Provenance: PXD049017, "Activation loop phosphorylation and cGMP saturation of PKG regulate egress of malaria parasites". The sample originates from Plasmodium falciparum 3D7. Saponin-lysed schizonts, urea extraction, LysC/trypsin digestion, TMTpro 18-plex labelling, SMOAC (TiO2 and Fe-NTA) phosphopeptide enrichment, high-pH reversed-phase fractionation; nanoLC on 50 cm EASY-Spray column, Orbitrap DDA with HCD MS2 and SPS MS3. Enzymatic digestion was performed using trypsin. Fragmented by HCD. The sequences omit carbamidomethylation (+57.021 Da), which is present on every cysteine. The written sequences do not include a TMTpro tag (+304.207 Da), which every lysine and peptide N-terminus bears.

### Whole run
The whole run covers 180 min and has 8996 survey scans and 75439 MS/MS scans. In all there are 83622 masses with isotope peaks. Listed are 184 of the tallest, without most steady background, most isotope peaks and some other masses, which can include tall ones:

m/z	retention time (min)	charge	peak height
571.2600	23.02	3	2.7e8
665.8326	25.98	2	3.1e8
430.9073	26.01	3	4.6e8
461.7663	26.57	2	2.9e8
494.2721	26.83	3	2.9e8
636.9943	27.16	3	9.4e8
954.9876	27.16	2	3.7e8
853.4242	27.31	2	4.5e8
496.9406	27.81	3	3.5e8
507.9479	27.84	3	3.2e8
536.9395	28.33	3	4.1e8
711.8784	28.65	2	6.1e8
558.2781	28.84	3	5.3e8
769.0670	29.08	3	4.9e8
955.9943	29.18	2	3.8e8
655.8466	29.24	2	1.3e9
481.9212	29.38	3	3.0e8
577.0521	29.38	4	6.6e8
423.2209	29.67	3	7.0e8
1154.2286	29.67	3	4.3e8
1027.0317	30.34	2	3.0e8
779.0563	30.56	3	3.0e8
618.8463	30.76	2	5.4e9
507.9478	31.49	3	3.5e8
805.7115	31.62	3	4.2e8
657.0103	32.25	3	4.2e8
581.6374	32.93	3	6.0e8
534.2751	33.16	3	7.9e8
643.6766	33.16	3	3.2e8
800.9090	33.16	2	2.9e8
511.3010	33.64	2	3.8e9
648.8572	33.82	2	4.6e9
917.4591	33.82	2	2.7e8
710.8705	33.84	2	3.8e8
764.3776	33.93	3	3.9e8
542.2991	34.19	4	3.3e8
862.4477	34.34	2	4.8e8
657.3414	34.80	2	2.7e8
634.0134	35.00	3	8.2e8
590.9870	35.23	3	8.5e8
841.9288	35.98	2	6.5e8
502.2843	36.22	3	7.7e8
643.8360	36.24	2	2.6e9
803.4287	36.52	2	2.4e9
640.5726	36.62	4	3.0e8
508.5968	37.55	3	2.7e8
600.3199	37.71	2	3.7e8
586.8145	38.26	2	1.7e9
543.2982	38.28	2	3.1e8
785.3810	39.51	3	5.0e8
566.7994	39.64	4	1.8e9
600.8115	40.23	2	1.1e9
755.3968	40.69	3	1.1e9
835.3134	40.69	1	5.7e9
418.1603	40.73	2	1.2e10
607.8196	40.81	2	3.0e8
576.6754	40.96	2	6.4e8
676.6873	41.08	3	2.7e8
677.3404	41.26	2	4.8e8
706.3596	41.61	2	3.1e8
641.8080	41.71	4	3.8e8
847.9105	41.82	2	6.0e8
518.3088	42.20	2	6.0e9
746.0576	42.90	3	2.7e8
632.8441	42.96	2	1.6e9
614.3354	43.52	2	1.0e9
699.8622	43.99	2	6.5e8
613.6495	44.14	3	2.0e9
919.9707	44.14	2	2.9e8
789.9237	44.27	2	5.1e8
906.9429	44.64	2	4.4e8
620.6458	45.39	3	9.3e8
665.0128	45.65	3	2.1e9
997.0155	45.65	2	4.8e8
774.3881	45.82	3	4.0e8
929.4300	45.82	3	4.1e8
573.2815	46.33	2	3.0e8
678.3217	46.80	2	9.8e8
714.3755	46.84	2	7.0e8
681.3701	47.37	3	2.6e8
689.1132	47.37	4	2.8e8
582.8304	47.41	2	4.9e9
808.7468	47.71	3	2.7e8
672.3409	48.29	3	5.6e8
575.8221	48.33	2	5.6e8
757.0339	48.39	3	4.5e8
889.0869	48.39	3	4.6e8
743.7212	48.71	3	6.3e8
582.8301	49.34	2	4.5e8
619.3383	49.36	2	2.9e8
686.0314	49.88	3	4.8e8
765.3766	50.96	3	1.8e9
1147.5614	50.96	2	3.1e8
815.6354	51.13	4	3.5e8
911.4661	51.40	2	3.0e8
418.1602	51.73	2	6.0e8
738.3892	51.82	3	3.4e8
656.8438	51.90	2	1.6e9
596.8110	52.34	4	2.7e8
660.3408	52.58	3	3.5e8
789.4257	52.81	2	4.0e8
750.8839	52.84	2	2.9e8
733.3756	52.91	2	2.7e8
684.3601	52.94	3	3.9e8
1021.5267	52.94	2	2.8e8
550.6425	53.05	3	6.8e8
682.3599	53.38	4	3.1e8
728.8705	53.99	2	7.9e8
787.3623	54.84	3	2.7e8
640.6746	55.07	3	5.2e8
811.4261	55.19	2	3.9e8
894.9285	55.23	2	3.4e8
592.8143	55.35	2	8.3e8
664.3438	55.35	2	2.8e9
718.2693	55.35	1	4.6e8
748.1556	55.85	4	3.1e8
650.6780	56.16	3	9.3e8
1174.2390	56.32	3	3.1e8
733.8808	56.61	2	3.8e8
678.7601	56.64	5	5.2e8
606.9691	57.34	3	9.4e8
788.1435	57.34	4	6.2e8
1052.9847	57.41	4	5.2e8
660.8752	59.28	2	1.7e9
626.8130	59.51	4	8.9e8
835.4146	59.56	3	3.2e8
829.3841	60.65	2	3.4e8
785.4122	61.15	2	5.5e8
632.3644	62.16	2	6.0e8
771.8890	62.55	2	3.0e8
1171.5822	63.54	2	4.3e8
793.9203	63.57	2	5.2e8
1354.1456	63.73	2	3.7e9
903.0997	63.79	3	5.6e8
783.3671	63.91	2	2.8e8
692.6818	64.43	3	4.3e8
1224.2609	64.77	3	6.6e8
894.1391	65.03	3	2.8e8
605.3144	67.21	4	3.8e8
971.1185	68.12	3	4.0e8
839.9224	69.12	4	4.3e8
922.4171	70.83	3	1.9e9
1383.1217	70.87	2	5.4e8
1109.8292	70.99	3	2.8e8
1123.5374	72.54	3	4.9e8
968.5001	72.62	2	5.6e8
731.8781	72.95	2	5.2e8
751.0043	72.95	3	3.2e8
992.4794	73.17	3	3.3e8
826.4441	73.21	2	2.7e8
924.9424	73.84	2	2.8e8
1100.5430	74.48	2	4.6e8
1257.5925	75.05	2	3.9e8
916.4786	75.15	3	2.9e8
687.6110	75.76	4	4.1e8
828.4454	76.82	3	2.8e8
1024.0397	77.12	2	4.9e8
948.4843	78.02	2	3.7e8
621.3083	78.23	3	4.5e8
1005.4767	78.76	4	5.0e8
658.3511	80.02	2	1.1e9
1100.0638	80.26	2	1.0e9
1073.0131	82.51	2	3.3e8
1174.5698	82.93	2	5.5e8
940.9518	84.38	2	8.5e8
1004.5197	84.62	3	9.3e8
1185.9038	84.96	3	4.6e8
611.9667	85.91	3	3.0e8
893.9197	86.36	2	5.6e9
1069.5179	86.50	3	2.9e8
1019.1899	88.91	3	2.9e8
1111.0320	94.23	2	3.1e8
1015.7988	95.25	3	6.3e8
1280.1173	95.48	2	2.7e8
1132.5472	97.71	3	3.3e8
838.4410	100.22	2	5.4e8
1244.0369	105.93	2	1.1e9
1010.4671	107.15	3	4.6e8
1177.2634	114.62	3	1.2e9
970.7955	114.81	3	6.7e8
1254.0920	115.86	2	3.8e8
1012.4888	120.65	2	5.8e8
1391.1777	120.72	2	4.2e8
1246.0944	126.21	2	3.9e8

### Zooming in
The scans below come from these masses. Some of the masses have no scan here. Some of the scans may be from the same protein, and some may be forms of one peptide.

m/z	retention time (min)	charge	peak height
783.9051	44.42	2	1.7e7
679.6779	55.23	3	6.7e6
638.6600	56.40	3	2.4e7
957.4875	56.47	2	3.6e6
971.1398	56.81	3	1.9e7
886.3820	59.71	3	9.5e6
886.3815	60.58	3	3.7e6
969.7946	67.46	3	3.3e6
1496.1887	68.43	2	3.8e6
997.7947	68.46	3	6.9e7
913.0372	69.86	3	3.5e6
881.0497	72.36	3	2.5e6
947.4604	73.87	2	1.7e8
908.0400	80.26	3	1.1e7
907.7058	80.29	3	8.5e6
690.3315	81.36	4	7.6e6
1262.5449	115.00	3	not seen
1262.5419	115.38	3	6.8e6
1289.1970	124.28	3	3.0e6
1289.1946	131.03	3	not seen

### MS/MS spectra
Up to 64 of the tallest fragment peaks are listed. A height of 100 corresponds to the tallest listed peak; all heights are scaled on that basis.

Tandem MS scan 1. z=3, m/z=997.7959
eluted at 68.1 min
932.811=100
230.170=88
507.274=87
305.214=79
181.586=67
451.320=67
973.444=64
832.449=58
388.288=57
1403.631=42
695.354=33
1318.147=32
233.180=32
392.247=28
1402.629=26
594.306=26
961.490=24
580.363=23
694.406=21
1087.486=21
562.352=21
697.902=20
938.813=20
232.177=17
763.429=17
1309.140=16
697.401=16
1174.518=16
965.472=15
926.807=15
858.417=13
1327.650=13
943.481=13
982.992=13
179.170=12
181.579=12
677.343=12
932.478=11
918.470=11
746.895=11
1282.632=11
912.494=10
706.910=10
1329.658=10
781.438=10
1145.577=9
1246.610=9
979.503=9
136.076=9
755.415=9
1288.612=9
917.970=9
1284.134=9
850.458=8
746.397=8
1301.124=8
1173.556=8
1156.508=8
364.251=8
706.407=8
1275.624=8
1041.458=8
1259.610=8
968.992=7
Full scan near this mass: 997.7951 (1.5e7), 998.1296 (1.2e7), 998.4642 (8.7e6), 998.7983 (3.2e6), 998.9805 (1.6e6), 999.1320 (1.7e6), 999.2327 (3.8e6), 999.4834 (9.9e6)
Assigned peaks: immonium Y 136.076, whole tag 305.214, a1 364.251, b1 392.247, y1 451.320, b2 507.274, y2-18 562.352, y2 580.363, b3 594.306, b4-18 677.343, y3 694.406, b4 695.354, y4-98 763.429, b5 858.417, b11^2+ 917.970, b11^2+ isotope 918.470, b6 973.444, b7 1087.486, b8-18 1156.508, b8 1174.518, b10 1402.629, b10 isotope 1403.631
Interpretation: SDSTYDNSLDKES[+79.9663]S[+79.9663]NEK (80%); SDSTYDNS[+79.9663]LDKES[+79.9663]SNEK (10%); SDSTYDNS[+79.9663]LDKESS[+79.9663]NEK (10%)

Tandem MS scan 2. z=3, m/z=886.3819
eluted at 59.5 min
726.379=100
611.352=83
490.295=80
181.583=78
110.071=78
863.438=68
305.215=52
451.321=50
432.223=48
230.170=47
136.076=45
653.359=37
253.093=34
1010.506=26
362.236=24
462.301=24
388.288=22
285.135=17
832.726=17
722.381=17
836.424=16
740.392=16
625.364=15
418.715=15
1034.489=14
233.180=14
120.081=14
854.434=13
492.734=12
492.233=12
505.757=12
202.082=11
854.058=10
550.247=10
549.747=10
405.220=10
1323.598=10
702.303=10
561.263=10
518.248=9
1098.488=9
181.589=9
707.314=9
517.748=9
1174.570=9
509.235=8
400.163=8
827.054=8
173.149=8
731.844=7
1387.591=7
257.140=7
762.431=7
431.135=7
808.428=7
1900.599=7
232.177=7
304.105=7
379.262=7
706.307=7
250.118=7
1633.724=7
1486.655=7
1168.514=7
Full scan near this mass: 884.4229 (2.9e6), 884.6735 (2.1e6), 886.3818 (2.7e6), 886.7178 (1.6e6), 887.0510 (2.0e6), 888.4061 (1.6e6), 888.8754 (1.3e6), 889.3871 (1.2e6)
Assigned peaks: immonium H 110.071, immonium F 120.081, immonium Y 136.076, int. SN 202.082, int. HD 253.093, int. FH-28 257.140, int. FH 285.135, whole tag 305.215, b1 362.236, int. FHD 400.163, y4^2+ 432.223, y1 451.321, a2 462.301, b2 490.295, y5^2+ 505.757, y2 611.352, a3 625.364, b3 653.359, b4-18 722.381, y3 726.379, b4 740.392, b5-18 836.424, b5 854.434, y4 863.438, y5 1010.506, b7-18 1098.488
Interpretation: GQYSNM[+15.9949]DS[+79.9663]SNYFHDCK (45%); GQYSNM[+15.9949]DSS[+79.9663]NYFHDCK (30%); GQYS[+79.9663]NM[+15.9949]DSSNYFHDCK (15%); GQYSNM[+15.9949]DSSNY[+79.9663]FHDCK (10%)

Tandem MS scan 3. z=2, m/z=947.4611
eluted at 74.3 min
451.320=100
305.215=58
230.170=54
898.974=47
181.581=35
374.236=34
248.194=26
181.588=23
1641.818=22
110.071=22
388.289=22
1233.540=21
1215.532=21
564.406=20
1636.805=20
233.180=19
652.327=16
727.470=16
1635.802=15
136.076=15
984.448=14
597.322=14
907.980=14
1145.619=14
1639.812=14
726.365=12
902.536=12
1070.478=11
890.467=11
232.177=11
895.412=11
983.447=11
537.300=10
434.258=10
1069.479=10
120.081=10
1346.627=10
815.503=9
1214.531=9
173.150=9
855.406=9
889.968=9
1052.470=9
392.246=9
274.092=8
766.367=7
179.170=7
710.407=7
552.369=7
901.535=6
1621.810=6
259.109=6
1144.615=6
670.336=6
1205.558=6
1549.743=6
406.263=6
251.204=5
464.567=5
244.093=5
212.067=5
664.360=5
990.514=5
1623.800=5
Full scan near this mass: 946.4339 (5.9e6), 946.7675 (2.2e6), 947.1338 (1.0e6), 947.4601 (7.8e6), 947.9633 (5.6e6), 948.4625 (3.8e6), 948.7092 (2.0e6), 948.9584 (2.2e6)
Assigned peaks: immonium Y 136.076, whole tag 305.215, y1 451.320, b2-98 537.300, y2 564.406, b3-98 652.327, y3 727.470, b4-98 766.367, b5-98 895.412, y5 901.535, b7-98 1069.479, b7-98 isotope 1070.478, y7 1144.615
Interpretation: S[+79.9663]YDNESSYIK (99%)

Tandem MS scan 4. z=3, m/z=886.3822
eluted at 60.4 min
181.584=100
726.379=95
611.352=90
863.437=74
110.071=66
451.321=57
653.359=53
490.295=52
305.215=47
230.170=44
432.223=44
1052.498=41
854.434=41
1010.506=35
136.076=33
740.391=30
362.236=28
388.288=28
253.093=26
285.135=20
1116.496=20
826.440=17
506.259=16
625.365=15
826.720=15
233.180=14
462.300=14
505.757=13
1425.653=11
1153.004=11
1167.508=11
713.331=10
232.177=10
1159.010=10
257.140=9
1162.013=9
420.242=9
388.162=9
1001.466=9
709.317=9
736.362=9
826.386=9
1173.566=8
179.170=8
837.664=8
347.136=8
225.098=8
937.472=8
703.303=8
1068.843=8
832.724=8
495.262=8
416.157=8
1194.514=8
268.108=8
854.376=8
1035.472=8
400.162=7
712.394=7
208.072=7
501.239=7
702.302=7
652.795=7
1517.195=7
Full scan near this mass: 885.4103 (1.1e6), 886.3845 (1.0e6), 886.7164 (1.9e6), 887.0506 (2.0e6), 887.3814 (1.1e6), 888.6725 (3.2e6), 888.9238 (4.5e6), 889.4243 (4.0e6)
Assigned peaks: immonium H 110.071, immonium Y 136.076, int. HD-28 225.098, int. HD 253.093, int. FH-28 257.140, int. FH 285.135, whole tag 305.215, b1 362.236, int. FHD 400.162, y4^2+ 432.223, y1 451.321, a2 462.300, b2 490.295, y5^2+ 505.757, y5^2+ isotope 506.259, y2 611.352, a3 625.365, b3 653.359, a4 712.394, y3 726.379, b4 740.391, a5 826.440, b5 854.434, y4 863.437, b6-64 937.472, b6 1001.466, y5 1010.506, b7-64 1052.498, b7 1116.496, y6 1173.566
Interpretation: GQYSNM[+15.9949]DS[+79.9663]SNYFHDCK (50%); GQYSNM[+15.9949]DSS[+79.9663]NYFHDCK (45%)

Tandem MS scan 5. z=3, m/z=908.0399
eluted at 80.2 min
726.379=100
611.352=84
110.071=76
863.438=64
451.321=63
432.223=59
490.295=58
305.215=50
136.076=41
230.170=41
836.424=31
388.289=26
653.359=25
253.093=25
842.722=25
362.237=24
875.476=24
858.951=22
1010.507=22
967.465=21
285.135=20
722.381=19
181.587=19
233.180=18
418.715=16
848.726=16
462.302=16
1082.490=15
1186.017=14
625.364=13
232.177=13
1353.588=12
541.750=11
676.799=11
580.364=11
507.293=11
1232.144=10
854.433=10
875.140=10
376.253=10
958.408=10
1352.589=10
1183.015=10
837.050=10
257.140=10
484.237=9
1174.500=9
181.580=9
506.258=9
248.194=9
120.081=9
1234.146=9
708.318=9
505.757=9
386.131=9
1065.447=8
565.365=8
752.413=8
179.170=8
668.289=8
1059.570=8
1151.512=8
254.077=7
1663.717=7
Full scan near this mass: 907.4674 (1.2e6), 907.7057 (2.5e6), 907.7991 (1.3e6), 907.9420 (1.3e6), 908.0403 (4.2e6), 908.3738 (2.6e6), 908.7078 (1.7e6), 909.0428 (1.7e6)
Assigned peaks: immonium H 110.071, immonium F 120.081, immonium Y 136.076, int. HD 253.093, int. FH-28 257.140, int. FH 285.135, whole tag 305.215, b1 362.237, y4^2+ 432.223, y1 451.321, a2 462.302, b2 490.295, y5^2+ 505.757, y5^2+ isotope 506.258, y2 611.352, a3 625.364, b3 653.359, b4-98 722.381, y3 726.379, b5-98 836.424, y4 863.438, b6-98 967.465, y5 1010.507, b6 1065.447, b7-98 1082.490
Interpretation: GQYS[+79.9663]NMDSS[+79.9663]NYFHDCK with an M+1 precursor (35%); GQYS[+79.9663]NMDS[+79.9663]SNYFHDCK with an M+1 precursor (30%); GQYS[+79.9663]NMDSSNY[+79.9663]FHDCK with an M+1 precursor (30%)

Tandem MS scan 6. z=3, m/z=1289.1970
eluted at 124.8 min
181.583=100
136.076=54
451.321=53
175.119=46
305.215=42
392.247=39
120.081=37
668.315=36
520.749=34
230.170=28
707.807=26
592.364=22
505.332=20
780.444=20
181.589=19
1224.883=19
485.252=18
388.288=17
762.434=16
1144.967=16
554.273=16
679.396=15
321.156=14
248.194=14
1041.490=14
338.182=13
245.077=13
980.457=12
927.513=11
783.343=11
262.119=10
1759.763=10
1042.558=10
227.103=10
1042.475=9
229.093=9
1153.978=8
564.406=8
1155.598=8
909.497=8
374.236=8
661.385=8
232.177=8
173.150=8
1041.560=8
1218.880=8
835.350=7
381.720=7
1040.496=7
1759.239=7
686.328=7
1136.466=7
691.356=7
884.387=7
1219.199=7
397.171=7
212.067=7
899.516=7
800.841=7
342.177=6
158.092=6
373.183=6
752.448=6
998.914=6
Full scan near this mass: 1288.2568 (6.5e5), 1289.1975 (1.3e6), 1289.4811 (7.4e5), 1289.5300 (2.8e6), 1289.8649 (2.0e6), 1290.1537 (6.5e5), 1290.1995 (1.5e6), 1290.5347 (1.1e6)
Assigned peaks: immonium F 120.081, immonium Y 136.076, y1-17 158.092, y1 175.119, int. NN 229.093, int. DE 245.077, int. FN 262.119, whole tag 305.215, y2-17 321.156, y2 338.182, int. NNI 342.177, int. DTR 373.183, b1 392.247, y3 485.252, b2 505.332, y8-98^2+ 520.749, y4-98 554.273, b3 592.364, b4-18 661.385, y5-98 668.315, b4 679.396, a5 752.448, b5-18 762.434, b5 780.444, y6-98 783.343, a6 899.516, b6-18 909.497, b6 927.513, y8-98 1040.496, b7 1041.560, b7 isotope 1042.558, b8 1155.598
Interpretation: SLSSTFNNIDEYYYS[+79.9663]ADEEDTRDNS[+79.9663]FYR (45%); SLSSTFNNIDEYYY[+79.9663]SADEEDTRDNS[+79.9663]FYR (15%); SLSSTFNNIDEYY[+79.9663]YSADEEDTRDNS[+79.9663]FYR (15%); SLSSTFNNIDEY[+79.9663]YYSADEEDTRDNS[+79.9663]FYR (15%)

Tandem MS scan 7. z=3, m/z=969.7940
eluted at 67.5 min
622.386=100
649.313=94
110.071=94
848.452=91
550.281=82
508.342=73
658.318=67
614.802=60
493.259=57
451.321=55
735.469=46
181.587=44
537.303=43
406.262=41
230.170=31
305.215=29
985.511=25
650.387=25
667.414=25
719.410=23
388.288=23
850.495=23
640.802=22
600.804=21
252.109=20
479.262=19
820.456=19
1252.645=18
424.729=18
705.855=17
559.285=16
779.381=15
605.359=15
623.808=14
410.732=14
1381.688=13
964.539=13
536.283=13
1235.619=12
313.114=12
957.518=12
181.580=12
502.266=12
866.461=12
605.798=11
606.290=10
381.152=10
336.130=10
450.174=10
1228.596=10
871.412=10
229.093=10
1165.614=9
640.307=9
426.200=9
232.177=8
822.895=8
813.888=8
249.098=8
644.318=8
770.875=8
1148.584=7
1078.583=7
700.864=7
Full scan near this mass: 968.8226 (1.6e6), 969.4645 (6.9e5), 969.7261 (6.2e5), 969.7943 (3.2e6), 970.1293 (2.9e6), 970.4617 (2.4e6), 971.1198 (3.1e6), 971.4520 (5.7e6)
Assigned peaks: immonium H 110.071, int. NN 229.093, int. HN 252.109, whole tag 305.215, int. EHN 381.152, b1 406.262, y1 451.321, b6-98^2+ 493.259, y2 508.342, b2 537.303, b7-98^2+ 550.281, y3-17 605.359, b8-98^2+ 614.802, y3 622.386, b3 650.387, b9-98^2+ 658.318, b4-98 719.410, y4 735.469, b11-98^2+ 779.381, b12-98^2+ 822.895, b5-98 848.452, y5 850.495, y6 964.539, b6-98 985.511, y7 1078.583, y8-17 1148.584, y8 1165.614, b8-98 1228.596, y9-17 1235.619, y9 1252.645, y10 1381.688
Interpretation: TMLS[+79.9663]EHNESIESSNNDINGK (95%); TMLSEHNES[+79.9663]IESSNNDINGK (5%)

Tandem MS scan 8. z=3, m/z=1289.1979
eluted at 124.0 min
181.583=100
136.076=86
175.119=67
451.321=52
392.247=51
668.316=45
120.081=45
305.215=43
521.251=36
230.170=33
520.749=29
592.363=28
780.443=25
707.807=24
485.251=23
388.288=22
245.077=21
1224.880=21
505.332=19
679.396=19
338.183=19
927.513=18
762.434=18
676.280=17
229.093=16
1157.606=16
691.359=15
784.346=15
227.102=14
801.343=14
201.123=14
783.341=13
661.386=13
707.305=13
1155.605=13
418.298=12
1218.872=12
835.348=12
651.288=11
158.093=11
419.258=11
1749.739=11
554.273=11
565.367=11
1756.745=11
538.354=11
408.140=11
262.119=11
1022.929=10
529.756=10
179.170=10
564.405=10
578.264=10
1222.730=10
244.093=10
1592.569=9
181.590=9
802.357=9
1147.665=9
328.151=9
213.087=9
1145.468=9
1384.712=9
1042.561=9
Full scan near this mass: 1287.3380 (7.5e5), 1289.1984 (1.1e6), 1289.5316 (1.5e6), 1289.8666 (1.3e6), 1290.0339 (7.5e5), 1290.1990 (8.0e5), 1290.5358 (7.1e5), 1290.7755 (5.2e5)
Assigned peaks: immonium F 120.081, immonium Y 136.076, y1-17 158.093, y1 175.119, int. LS 201.123, int. NN 229.093, int. DE 245.077, int. FN 262.119, whole tag 305.215, y2 338.183, b1 392.247, int. DEY 408.140, y3 485.251, b2 505.332, y8-98^2+ 520.749, y8-98^2+ isotope 521.251, y4-98 554.273, y9-98^2+ 578.264, b3 592.363, b4-18 661.386, y5-98 668.316, b4 679.396, y11-98^2+ 707.305, b5-18 762.434, b5 780.443, y6-98 783.341, b6 927.513, b8 1155.605
Interpretation: SLSSTFNNIDEYYYS[+79.9663]ADEEDTRDNS[+79.9663]FYR (50%); SLSSTFNNIDEYYY[+79.9663]SADEEDTRDNS[+79.9663]FYR (15%); SLSSTFNNIDEYY[+79.9663]YSADEEDTRDNS[+79.9663]FYR (15%); SLSSTFNNIDEY[+79.9663]YYSADEEDTRDNS[+79.9663]FYR (15%)

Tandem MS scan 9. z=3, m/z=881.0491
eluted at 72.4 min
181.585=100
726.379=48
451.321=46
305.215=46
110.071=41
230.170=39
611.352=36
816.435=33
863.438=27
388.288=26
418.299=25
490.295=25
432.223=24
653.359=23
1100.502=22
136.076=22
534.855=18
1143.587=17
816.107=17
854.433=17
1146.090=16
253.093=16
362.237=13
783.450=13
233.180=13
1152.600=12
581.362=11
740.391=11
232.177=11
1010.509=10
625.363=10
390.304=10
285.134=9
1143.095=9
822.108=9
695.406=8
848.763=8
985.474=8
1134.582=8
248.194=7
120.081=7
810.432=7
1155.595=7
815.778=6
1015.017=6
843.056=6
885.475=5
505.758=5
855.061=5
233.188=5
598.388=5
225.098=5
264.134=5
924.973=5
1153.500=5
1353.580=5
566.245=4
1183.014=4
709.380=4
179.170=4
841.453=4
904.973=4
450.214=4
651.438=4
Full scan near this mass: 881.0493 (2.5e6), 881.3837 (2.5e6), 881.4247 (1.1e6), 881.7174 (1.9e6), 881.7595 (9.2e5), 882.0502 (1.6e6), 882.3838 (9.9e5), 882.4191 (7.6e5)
Assigned peaks: immonium H 110.071, immonium F 120.081, immonium Y 136.076, int. HD-28 225.098, int. HD 253.093, int. FH 285.134, whole tag 305.215, b1 362.237, y4^2+ 432.223, y1 451.321, b2 490.295, y5^2+ 505.758, y2 611.352, a3 625.363, b3 653.359, y3 726.379, b4 740.391, b5 854.433, y4 863.438, b6 985.474, y5 1010.509, b7 1100.502
Interpretation: GQYSNMDS[+79.9663]SNYFHDCK (40%); GQYSNMDSS[+79.9663]NYFHDCK (40%); GQYSNMDSSNY[+79.9663]FHDCK (20%)

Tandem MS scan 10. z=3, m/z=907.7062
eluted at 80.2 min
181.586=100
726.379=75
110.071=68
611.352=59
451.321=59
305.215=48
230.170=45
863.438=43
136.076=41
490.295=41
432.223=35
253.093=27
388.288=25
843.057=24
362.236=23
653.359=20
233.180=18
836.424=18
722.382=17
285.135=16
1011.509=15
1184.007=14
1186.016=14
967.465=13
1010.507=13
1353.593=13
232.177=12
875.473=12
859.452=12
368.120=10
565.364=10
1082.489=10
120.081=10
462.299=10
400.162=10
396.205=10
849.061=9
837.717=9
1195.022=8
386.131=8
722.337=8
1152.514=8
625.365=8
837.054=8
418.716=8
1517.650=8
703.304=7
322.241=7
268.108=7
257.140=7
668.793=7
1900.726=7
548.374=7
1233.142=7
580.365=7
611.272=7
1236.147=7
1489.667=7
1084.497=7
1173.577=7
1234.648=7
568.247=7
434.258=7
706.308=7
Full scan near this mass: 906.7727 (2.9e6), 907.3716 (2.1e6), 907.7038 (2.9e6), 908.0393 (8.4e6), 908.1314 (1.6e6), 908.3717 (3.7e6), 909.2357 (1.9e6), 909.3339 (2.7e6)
Assigned peaks: immonium H 110.071, immonium F 120.081, immonium Y 136.076, int. HD 253.093, int. FH-28 257.140, int. FH 285.135, whole tag 305.215, b1 362.236, int. FHD 400.162, y4^2+ 432.223, y1 451.321, a2 462.299, b2 490.295, y2 611.352, a3 625.365, b3 653.359, y9-98^2+ 722.337, b4-98 722.382, y3 726.379, b5-98 836.424, y4 863.438, b6-98 967.465, y5 1010.507, y5 isotope 1011.509, b7-98 1082.489, y6 1173.577
Interpretation: GQYS[+79.9663]NMDS[+79.9663]SNYFHDCK (55%); GQYS[+79.9663]NMDSS[+79.9663]NYFHDCK (45%)

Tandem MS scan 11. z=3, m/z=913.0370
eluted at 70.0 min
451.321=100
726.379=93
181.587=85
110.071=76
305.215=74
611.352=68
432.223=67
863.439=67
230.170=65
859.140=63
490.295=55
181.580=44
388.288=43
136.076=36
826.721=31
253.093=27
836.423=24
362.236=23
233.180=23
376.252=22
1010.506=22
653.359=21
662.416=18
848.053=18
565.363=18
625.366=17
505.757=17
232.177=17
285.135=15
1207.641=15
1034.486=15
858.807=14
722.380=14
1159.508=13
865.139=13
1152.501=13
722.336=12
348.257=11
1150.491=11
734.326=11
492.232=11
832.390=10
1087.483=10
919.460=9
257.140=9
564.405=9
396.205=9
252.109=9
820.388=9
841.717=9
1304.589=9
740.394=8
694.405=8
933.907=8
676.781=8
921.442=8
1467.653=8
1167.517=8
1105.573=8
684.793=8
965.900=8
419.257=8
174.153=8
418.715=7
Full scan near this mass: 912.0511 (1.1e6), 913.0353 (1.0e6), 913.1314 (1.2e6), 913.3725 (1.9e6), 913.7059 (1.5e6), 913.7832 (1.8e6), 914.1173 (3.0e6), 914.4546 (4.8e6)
Assigned peaks: immonium H 110.071, immonium Y 136.076, int. HD 253.093, int. FH-28 257.140, int. FH 285.135, whole tag 305.215, b1 362.236, y4^2+ 432.223, y1 451.321, b2 490.295, y5^2+ 505.757, y2 611.352, a3 625.366, b3 653.359, y9-98^2+ 722.336, b4-98 722.380, y3 726.379, b5-98 836.423, y4 863.439, y5 1010.506
Interpretation: GQYS[+79.9663]NM[+15.9949]DS[+79.9663]SNYFHDCK (50%); GQYS[+79.9663]NM[+15.9949]DSS[+79.9663]NYFHDCK (45%)

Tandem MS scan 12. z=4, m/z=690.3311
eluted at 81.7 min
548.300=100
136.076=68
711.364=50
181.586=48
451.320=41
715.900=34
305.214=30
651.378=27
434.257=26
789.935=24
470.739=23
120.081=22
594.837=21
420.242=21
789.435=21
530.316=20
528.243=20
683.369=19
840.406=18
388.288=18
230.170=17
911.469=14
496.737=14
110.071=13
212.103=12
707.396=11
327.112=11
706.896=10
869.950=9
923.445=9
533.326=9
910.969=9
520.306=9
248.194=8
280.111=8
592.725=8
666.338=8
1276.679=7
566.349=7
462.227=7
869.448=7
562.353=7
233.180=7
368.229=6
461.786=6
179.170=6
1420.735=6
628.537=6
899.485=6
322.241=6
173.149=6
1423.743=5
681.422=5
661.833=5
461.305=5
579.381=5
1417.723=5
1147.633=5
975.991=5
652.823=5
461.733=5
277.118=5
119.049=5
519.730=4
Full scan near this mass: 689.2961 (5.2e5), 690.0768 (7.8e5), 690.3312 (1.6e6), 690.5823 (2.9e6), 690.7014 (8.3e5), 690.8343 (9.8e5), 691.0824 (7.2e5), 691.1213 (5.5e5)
Assigned peaks: immonium H 110.071, immonium F 120.081, immonium Y 136.076, int. FE 277.118, whole tag 305.214, b1 434.257, y1 451.320, y5^2+ 461.786, a2 520.306, y6^2+ 530.316, b2 548.300, y2 566.349, y7^2+ 594.837, y8^2+ 651.378, a3 683.369, y9-18^2+ 706.896, y9-18^2+ isotope 707.396, b3 711.364, y9^2+ 715.900, y10^2+ 789.435, y10^2+ isotope 789.935, b4 840.406, y11^2+ 869.448, y11^2+ isotope 869.950, y12-98^2+ 910.969, y12-98^2+ isotope 911.469, b5-98 923.445
Interpretation: ENYET[+79.9663]CFELEHSLRDK (99%)

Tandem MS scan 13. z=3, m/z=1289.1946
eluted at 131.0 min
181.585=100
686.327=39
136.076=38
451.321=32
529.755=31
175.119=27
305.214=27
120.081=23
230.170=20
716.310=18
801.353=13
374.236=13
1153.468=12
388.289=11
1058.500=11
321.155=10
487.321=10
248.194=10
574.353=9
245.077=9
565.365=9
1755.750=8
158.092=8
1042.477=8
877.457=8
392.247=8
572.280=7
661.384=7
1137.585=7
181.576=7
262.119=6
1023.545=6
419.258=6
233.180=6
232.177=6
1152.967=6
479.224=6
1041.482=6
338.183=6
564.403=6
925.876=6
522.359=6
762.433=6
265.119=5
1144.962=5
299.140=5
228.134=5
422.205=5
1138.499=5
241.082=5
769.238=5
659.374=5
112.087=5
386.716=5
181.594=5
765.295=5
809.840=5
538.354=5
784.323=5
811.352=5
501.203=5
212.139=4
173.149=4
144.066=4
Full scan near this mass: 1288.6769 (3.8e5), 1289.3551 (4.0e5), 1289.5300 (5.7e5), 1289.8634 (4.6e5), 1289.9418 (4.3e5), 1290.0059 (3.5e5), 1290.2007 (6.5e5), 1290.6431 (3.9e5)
Assigned peaks: immonium R-17 112.087, immonium F 120.081, immonium Y 136.076, y1-17 158.092, y1 175.119, int. NI 228.134, int. DE 245.077, int. FN 262.119, whole tag 305.214, y2-17 321.155, y2 338.183, b1 392.247, b2-18 487.321, y8^2+ 529.755, y4 572.280, b3-98 574.353, b4-98 661.384, y5 686.327, y11^2+ 716.310, b5-98 762.433, y6-17 784.323, y6 801.353, b7-98 1023.545, y8-17 1041.482, y8-17 isotope 1042.477, y8 1058.500, b8-98 1137.585, y18-98^2+ 1152.967, y18-98^2+ isotope 1153.468
Interpretation: SLS[+79.9663]STFNNIDEYYYS[+79.9663]ADEEDTRDNSFYR (40%); SLSS[+79.9663]TFNNIDEYYYS[+79.9663]ADEEDTRDNSFYR (20%); S[+79.9663]LSSTFNNIDEYYYS[+79.9663]ADEEDTRDNSFYR (10%); SLSST[+79.9663]FNNIDEYYYS[+79.9663]ADEEDTRDNSFYR (5%); something unlisted (25%)

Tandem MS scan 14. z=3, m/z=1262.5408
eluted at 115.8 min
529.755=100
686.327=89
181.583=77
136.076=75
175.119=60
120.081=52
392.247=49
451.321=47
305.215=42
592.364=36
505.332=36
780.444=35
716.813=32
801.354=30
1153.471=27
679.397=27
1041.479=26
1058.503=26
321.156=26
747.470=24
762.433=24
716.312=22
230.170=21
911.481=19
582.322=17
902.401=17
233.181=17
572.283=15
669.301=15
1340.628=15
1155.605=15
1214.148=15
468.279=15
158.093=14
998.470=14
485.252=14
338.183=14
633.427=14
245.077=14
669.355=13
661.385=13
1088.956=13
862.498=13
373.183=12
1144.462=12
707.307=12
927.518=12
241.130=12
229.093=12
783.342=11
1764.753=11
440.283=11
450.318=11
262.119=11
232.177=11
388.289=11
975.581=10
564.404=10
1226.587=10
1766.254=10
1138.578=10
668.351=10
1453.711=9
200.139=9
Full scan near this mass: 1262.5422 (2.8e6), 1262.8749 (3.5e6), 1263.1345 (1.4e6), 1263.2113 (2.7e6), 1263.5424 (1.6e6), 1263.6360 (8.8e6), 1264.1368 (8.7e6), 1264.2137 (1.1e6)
Assigned peaks: immonium F 120.081, immonium Y 136.076, y1-17 158.093, y1 175.119, int. NN 229.093, int. DE 245.077, int. FN 262.119, whole tag 305.215, y2-17 321.156, y2 338.183, int. DTR 373.183, b1 392.247, y3 485.252, b2 505.332, y8^2+ 529.755, y4 572.283, b3 592.364, b4-18 661.385, y5-17 669.301, b4 679.397, y5 686.327, y11-18^2+ 707.307, y11^2+ 716.312, y11^2+ isotope 716.813, b5-18 762.433, b5 780.444, y6-18 783.342, y6 801.354, b6 927.518, y8-17 1041.479, y8 1058.503, b8-17 1138.578, b8 1155.605
Interpretation: SLSSTFNNIDEYYYS[+79.9663]ADEEDTRDNSFYR (75%); SLSSTFNNIDEYYY[+79.9663]SADEEDTRDNSFYR (10%); SLSSTFNNIDEYY[+79.9663]YSADEEDTRDNSFYR (10%); SLSSTFNNIDEY[+79.9663]YYSADEEDTRDNSFYR (5%)

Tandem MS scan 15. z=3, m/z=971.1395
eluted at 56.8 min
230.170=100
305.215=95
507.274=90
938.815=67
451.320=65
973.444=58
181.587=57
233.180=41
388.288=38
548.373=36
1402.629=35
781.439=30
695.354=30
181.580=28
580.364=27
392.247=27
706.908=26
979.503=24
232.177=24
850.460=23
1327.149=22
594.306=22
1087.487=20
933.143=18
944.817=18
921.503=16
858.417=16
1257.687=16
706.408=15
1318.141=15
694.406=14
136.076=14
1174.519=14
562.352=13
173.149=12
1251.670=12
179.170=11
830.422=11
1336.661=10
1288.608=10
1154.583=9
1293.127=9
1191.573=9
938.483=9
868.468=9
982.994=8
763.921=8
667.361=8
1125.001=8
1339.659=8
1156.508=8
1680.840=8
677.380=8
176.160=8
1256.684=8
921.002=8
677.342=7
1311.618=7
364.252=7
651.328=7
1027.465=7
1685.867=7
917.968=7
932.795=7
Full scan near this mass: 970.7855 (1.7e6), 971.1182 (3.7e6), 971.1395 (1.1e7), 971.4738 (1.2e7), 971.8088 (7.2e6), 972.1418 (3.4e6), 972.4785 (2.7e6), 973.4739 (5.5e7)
Assigned peaks: immonium Y 136.076, whole tag 305.215, a1 364.252, b1 392.247, y1 451.320, b2 507.274, y2-18 562.352, y2 580.364, b3 594.306, a4 667.361, b4-18 677.342, y3-17 677.380, y3 694.406, b4 695.354, y7-98^2+ 706.408, y8-98^2+ 763.921, y4 781.439, a5 830.422, y5-98 850.460, b5 858.417, b11^2+ 917.968, y11-98^2+ 921.002, y11-98^2+ isotope 921.503, prec-98^3+ 938.483, b6 973.444, y6-98 979.503, b7 1087.487, b8-18 1156.508, b8 1174.519, b10 1402.629
Interpretation: SDSTYDNSLDKES[+79.9663]SNEK (95%)

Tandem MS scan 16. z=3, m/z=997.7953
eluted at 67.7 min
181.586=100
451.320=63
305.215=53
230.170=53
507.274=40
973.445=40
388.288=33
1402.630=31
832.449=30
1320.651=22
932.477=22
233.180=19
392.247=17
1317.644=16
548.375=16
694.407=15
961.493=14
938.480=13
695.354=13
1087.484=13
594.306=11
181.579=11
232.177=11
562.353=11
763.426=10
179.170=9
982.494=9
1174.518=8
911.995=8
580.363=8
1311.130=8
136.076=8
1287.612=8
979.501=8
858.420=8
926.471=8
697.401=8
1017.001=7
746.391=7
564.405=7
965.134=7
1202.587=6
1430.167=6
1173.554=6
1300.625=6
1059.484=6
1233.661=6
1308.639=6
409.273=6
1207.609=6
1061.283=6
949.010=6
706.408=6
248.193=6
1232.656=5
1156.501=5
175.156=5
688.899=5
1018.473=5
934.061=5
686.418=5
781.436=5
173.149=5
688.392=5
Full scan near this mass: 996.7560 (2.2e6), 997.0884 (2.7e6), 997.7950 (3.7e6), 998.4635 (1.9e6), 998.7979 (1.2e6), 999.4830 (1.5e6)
Relative to scan 15, the neutral mass is about 79.97 Da heavier. Shared peaks include scan 15's b5, b6, b7, b8, b10, y1, y2 and y3.
Assigned peaks: immonium Y 136.076, whole tag 305.215, b1 392.247, y1 451.320, b2 507.274, y2-18 562.353, y2 580.363, b3 594.306, y3 694.407, b4 695.354, y7-98^2+ 746.391, y4-98 763.426, b5 858.420, prec-98^3+ 965.134, b6 973.445, b12^2+ 982.494, b13-98^2+ 1017.001, b7 1087.484, b8-18 1156.501, b8 1174.518, b9 1287.612, b10 1402.630
Interpretation: SDSTYDNSLDKES[+79.9663]S[+79.9663]NEK (99%)

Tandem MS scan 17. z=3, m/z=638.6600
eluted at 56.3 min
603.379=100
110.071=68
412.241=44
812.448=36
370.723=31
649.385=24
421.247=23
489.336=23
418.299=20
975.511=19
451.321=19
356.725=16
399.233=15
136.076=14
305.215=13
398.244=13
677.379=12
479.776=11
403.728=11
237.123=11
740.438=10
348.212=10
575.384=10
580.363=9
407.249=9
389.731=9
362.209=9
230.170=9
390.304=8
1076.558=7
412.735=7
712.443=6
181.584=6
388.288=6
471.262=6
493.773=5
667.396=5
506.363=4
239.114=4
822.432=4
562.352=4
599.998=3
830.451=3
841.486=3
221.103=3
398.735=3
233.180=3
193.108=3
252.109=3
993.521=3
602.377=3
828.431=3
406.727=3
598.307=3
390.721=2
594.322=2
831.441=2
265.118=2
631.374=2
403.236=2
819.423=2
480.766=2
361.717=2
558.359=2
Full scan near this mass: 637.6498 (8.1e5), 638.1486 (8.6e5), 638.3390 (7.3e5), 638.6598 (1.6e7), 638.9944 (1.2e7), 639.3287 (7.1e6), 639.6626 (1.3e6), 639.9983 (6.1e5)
Assigned peaks: immonium H 110.071, immonium Y 136.076, int. HT-18 221.103, int. TY-28 237.123, int. HT 239.114, int. NH 252.109, int. TY 265.118, whole tag 305.215, b4-18^2+ 361.717, b4-17^2+ 362.209, b4^2+ 370.723, a1 390.304, y4-98^2+ 406.727, b5-18^2+ 412.241, b5-17^2+ 412.735, b1 418.299, b5^2+ 421.247, y1 451.321, b2 489.336, b6-18^2+ 493.773, y2-18 562.352, a3 575.384, y2 580.363, b3 603.379, y3-98 649.385, a4 712.443, b4 740.438, y4-98 812.448, b5 841.486, y5-98 975.511, y6-98 1076.558
Interpretation: IANHTYYS[+79.9663]EK (95%); IANHT[+79.9663]YYSEK (5%)

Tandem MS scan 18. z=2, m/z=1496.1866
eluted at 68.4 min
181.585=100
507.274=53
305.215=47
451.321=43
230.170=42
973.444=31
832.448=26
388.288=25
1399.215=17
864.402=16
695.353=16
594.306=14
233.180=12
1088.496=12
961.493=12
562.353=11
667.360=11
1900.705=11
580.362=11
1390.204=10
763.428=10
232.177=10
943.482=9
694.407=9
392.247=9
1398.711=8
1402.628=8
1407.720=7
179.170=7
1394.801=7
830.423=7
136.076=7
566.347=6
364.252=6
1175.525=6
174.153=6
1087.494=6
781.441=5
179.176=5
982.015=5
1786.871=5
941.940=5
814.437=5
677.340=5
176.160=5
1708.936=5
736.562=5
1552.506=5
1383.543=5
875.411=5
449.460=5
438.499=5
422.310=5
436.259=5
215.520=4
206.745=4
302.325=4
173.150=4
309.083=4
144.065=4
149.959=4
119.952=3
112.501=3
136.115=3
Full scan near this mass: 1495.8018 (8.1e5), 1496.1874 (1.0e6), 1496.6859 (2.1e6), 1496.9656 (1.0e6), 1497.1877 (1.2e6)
Same neutral mass as scan 16, in a different charge state. Recurring here: scan 16's b3, b4, b6, b7, b10, y1, y2 and y3.
Assigned peaks: immonium Y 136.076, whole tag 305.215, a1 364.252, b1 392.247, y1 451.321, b2 507.274, y2-18 562.353, y2 580.362, b3 594.306, a4 667.360, b4-18 677.340, y3 694.407, b4 695.353, y4-98 763.428, b6 973.444, b7 1087.494, b10 1402.628
Interpretation: SDSTYDNSLDKES[+79.9663]S[+79.9663]NEK (90%); SDSTYDNS[+79.9663]LDKES[+79.9663]SNEK (5%)

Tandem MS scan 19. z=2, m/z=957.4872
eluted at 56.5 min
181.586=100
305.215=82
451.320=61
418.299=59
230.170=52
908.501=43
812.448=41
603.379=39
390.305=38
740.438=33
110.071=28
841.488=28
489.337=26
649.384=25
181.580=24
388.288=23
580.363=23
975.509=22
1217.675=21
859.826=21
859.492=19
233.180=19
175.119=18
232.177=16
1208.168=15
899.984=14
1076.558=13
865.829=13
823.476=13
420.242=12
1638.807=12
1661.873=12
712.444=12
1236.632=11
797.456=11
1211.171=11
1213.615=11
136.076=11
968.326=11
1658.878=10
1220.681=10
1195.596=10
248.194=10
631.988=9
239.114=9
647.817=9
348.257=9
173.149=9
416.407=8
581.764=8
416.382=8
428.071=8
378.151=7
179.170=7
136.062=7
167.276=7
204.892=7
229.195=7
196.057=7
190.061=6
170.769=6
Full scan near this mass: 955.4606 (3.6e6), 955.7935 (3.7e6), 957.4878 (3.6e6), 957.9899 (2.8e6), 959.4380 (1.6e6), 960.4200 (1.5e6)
Same neutral mass as scan 17, at another charge and at about the same time. Recurring here: scan 17's b1, b2, b3, b4, b5, y1 and y2.
Assigned peaks: immonium H 110.071, immonium Y 136.076, int. HT 239.114, whole tag 305.215, a1 390.305, b1 418.299, y1 451.320, b2 489.337, y2 580.363, b3 603.379, y3-98 649.384, a4 712.444, b4 740.438, y4-98 812.448, b5-18 823.476, b5 841.488, prec-98^2+ 908.501, y5-98 975.509, y6-98 1076.558, y7-98 1213.615, b8-98 1236.632
Interpretation: IANHTYYS[+79.9663]EK (99%)

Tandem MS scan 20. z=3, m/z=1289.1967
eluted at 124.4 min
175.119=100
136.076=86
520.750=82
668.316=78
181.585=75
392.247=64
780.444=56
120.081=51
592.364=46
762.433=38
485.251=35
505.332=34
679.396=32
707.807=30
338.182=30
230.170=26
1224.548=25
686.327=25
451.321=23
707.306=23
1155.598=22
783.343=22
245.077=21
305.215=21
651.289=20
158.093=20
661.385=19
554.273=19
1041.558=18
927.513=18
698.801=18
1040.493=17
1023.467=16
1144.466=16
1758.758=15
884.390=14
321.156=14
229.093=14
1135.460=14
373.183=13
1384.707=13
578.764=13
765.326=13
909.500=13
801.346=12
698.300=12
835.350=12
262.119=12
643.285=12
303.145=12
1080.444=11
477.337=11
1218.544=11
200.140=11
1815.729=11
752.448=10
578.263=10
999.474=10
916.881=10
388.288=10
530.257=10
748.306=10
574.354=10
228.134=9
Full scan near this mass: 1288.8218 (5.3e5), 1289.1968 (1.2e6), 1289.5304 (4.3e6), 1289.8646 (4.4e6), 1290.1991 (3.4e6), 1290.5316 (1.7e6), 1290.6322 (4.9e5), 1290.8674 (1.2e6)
Assigned peaks: immonium F 120.081, immonium Y 136.076, y1-17 158.093, y1 175.119, int. NI-28 200.140, int. NI 228.134, int. NN 229.093, int. DE 245.077, int. FN 262.119, whole tag 305.215, y2-17 321.156, y2 338.182, int. DTR 373.183, b1 392.247, a2 477.337, y3 485.251, b2 505.332, y8-98^2+ 520.750, y4-98 554.273, b3-18 574.354, y9-98^2+ 578.263, y9-98^2+ isotope 578.764, b3 592.364, b4-18 661.385, y5-98 668.316, b4 679.396, y11-98^2+ 707.306, y11-98^2+ isotope 707.807, a5 752.448, b5-18 762.433, b5 780.444, y6-98 783.343, b6-18 909.500, b6 927.513, y8-98 1040.493, b7 1041.558, b8 1155.598
Interpretation: SLSSTFNNIDEYYYS[+79.9663]ADEEDTRDNS[+79.9663]FYR (55%); SLSSTFNNIDEYYY[+79.9663]SADEEDTRDNS[+79.9663]FYR (10%); SLSSTFNNIDEYY[+79.9663]YSADEEDTRDNS[+79.9663]FYR (10%); SLSSTFNNIDEY[+79.9663]YYSADEEDTRDNS[+79.9663]FYR (10%)

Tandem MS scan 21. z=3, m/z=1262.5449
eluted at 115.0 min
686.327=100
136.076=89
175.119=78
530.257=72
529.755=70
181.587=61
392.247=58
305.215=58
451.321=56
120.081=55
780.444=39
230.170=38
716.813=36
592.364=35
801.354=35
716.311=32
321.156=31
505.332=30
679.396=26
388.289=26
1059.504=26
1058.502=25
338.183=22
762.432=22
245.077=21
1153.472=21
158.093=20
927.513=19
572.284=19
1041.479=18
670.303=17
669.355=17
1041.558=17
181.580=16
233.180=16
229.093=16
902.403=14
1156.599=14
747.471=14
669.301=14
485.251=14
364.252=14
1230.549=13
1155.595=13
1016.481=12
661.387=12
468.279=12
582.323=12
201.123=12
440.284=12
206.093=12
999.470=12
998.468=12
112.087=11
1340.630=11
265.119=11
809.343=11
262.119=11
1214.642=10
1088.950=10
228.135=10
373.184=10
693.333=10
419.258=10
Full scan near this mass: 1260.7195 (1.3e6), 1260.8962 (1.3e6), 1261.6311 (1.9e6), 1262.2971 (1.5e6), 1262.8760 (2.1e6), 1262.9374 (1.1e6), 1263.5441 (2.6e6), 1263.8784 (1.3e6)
Assigned peaks: immonium R-17 112.087, immonium F 120.081, immonium Y 136.076, y1-17 158.093, y1 175.119, int. LS 201.123, int. NI 228.135, int. NN 229.093, int. DE 245.077, int. FN 262.119, whole tag 305.215, y2-17 321.156, y2 338.183, a1 364.252, int. DTR 373.184, b1 392.247, y3 485.251, b2 505.332, y8^2+ 529.755, y8^2+ isotope 530.257, y4 572.284, b3 592.364, b4-18 661.387, y5-17 669.301, b4 679.396, y5 686.327, y11^2+ 716.311, y11^2+ isotope 716.813, b5-18 762.432, b5 780.444, y6 801.354, y13^2+ 809.343, b6 927.513, y8-17 1041.479, b7 1041.558, y8 1058.502, y8 isotope 1059.504, b8 1155.595, b8 isotope 1156.599
Interpretation: SLSSTFNNIDEYYYS[+79.9663]ADEEDTRDNSFYR (75%); SLSSTFNNIDEYY[+79.9663]YSADEEDTRDNSFYR (10%); SLSSTFNNIDEY[+79.9663]YYSADEEDTRDNSFYR (10%); SLSSTFNNIDEYYY[+79.9663]SADEEDTRDNSFYR (5%)

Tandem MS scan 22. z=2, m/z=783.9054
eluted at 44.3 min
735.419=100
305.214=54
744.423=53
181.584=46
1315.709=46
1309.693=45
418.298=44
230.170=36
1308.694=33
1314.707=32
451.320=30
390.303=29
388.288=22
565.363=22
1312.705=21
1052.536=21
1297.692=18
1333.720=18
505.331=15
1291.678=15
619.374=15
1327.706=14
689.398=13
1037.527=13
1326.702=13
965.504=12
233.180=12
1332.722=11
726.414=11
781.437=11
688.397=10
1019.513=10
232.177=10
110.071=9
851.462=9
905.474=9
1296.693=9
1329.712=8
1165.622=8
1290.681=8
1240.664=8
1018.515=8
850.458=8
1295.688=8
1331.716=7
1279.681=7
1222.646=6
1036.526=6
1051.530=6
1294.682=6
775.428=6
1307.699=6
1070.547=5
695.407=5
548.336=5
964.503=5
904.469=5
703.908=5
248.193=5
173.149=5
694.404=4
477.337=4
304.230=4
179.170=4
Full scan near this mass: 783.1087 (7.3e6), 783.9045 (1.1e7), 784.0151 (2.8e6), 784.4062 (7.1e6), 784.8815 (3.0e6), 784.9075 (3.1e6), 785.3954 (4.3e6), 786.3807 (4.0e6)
Assigned peaks: whole tag 305.214, a1 390.303, b1 418.298, y1 451.320, a2 477.337, b2 505.331, y2-17 548.336, y2 565.363, b3 619.374, b4-98 688.397, y3 694.404, b5-98 775.428, y4 781.437, y5-98 850.458, b6-98 904.469, y6-98 964.503, b7-98 1018.515, y7-98 1051.530
Interpretation: LSNS[+79.9663]SENK (90%); LSNSS[+79.9663]ENK (5%)

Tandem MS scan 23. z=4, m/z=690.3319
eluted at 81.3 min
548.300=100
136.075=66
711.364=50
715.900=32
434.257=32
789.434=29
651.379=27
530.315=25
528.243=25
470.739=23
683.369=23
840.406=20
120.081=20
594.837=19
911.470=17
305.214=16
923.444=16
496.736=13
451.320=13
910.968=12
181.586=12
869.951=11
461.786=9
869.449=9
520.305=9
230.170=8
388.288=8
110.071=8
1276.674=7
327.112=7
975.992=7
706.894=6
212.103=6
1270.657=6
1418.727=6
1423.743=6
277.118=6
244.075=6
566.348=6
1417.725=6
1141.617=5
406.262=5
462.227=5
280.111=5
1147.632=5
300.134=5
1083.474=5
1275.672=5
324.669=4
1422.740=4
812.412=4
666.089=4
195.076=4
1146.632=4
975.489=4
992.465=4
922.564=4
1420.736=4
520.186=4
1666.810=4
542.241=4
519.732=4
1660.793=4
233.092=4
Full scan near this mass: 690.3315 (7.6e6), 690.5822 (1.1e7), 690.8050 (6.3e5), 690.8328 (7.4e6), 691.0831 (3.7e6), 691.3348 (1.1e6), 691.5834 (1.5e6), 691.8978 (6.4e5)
Same precursor as scan 12 and at about the same time. The peaks in common include scan 12's y2, y5^2+, y6^2+, y7^2+, y8^2+, y9^2+, y10^2+ and y11^2+.
Assigned peaks: immonium H 110.071, immonium F 120.081, immonium Y 136.075, int. FE 277.118, whole tag 305.214, a1 406.262, b1 434.257, y1 451.320, y5^2+ 461.786, a2 520.305, y6^2+ 530.315, b2 548.300, y2 566.348, y7^2+ 594.837, y8^2+ 651.379, a3 683.369, y9-18^2+ 706.894, b3 711.364, y9^2+ 715.900, y10^2+ 789.434, a4 812.412, b4 840.406, y11^2+ 869.449, y11^2+ isotope 869.951, y12-98^2+ 910.968, y12-98^2+ isotope 911.470, y5 922.564, b5-98 923.444, y13-98^2+ 975.489, y13-98^2+ isotope 975.992, b6-98 1083.474
Interpretation: ENYET[+79.9663]CFELEHSLRDK (99%)

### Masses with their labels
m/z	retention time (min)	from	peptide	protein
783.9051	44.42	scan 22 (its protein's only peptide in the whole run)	LSNS[+79.9663]SENK (site uncertain)	Transcription factor with AP2 domain(S) (O96201) (rests on one peptide)
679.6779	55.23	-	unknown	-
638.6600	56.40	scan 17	IANHTYYS[+79.9663]EK (site uncertain)	choline-phosphate cytidylyltransferase (Q8IEE9)
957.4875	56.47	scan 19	IANHTYYS[+79.9663]EK	choline-phosphate cytidylyltransferase (Q8IEE9)
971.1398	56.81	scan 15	SDSTYDNSLDKES[+79.9663]SNEK	choline-phosphate cytidylyltransferase (Q8IEE9)
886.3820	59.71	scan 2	GQYSNM[+15.9949]DS[+79.9663]SNYFHDCK (site uncertain)	choline-phosphate cytidylyltransferase (Q8IEE9)
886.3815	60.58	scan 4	GQYSNM[+15.9949]DS[+79.9663]SNYFHDCK (site uncertain)	choline-phosphate cytidylyltransferase (Q8IEE9)
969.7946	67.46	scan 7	TMLS[+79.9663]EHNESIESSNNDINGK (site uncertain)	choline-phosphate cytidylyltransferase (Q8IEE9)
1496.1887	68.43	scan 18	SDSTYDNSLDKES[+79.9663]S[+79.9663]NEK (site uncertain)	choline-phosphate cytidylyltransferase (Q8IEE9)
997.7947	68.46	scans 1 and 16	SDSTYDNSLDKES[+79.9663]S[+79.9663]NEK	choline-phosphate cytidylyltransferase (Q8IEE9)
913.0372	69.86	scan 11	GQYS[+79.9663]NM[+15.9949]DS[+79.9663]SNYFHDCK (site uncertain)	choline-phosphate cytidylyltransferase (Q8IEE9)
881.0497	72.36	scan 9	GQYSNMDS[+79.9663]SNYFHDCK (site uncertain)	choline-phosphate cytidylyltransferase (Q8IEE9)
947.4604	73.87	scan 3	S[+79.9663]YDNESSYIK	choline-phosphate cytidylyltransferase (Q8IEE9)
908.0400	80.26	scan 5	GQYS[+79.9663]NMDSS[+79.9663]NYFHDCK with an M+1 precursor (site uncertain)	choline-phosphate cytidylyltransferase (Q8IEE9)
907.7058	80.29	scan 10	GQYS[+79.9663]NMDS[+79.9663]SNYFHDCK (site uncertain)	choline-phosphate cytidylyltransferase (Q8IEE9)
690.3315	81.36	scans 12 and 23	ENYET[+79.9663]CFELEHSLRDK	choline-phosphate cytidylyltransferase (Q8IEE9)
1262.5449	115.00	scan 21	SLSSTFNNIDEYYYS[+79.9663]ADEEDTRDNSFYR (site uncertain)	choline-phosphate cytidylyltransferase (Q8IEE9)
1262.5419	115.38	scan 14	SLSSTFNNIDEYYYS[+79.9663]ADEEDTRDNSFYR (site uncertain)	choline-phosphate cytidylyltransferase (Q8IEE9)
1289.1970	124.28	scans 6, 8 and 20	SLSSTFNNIDEYYYS[+79.9663]ADEEDTRDNS[+79.9663]FYR (site uncertain)	choline-phosphate cytidylyltransferase (Q8IEE9)
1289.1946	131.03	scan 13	SLS[+79.9663]STFNNIDEYYYS[+79.9663]ADEEDTRDNSFYR (only a guess)	choline-phosphate cytidylyltransferase (Q8IEE9), if the peptide is right

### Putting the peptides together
- Scans 1, 2, 3, 4, 5, 6, 7, 8, 9, 10, 11, 12, 14, 15, 16, 17, 18, 19, 20, 21 and 23: 7 peptides of choline-phosphate cytidylyltransferase (PF3D7_1316600, Q8IEE9). These scans cover residues 318-345, 350-375, 432-441, 500-516 and 523-558 of its 896 residues. Scan 13 may belong here too.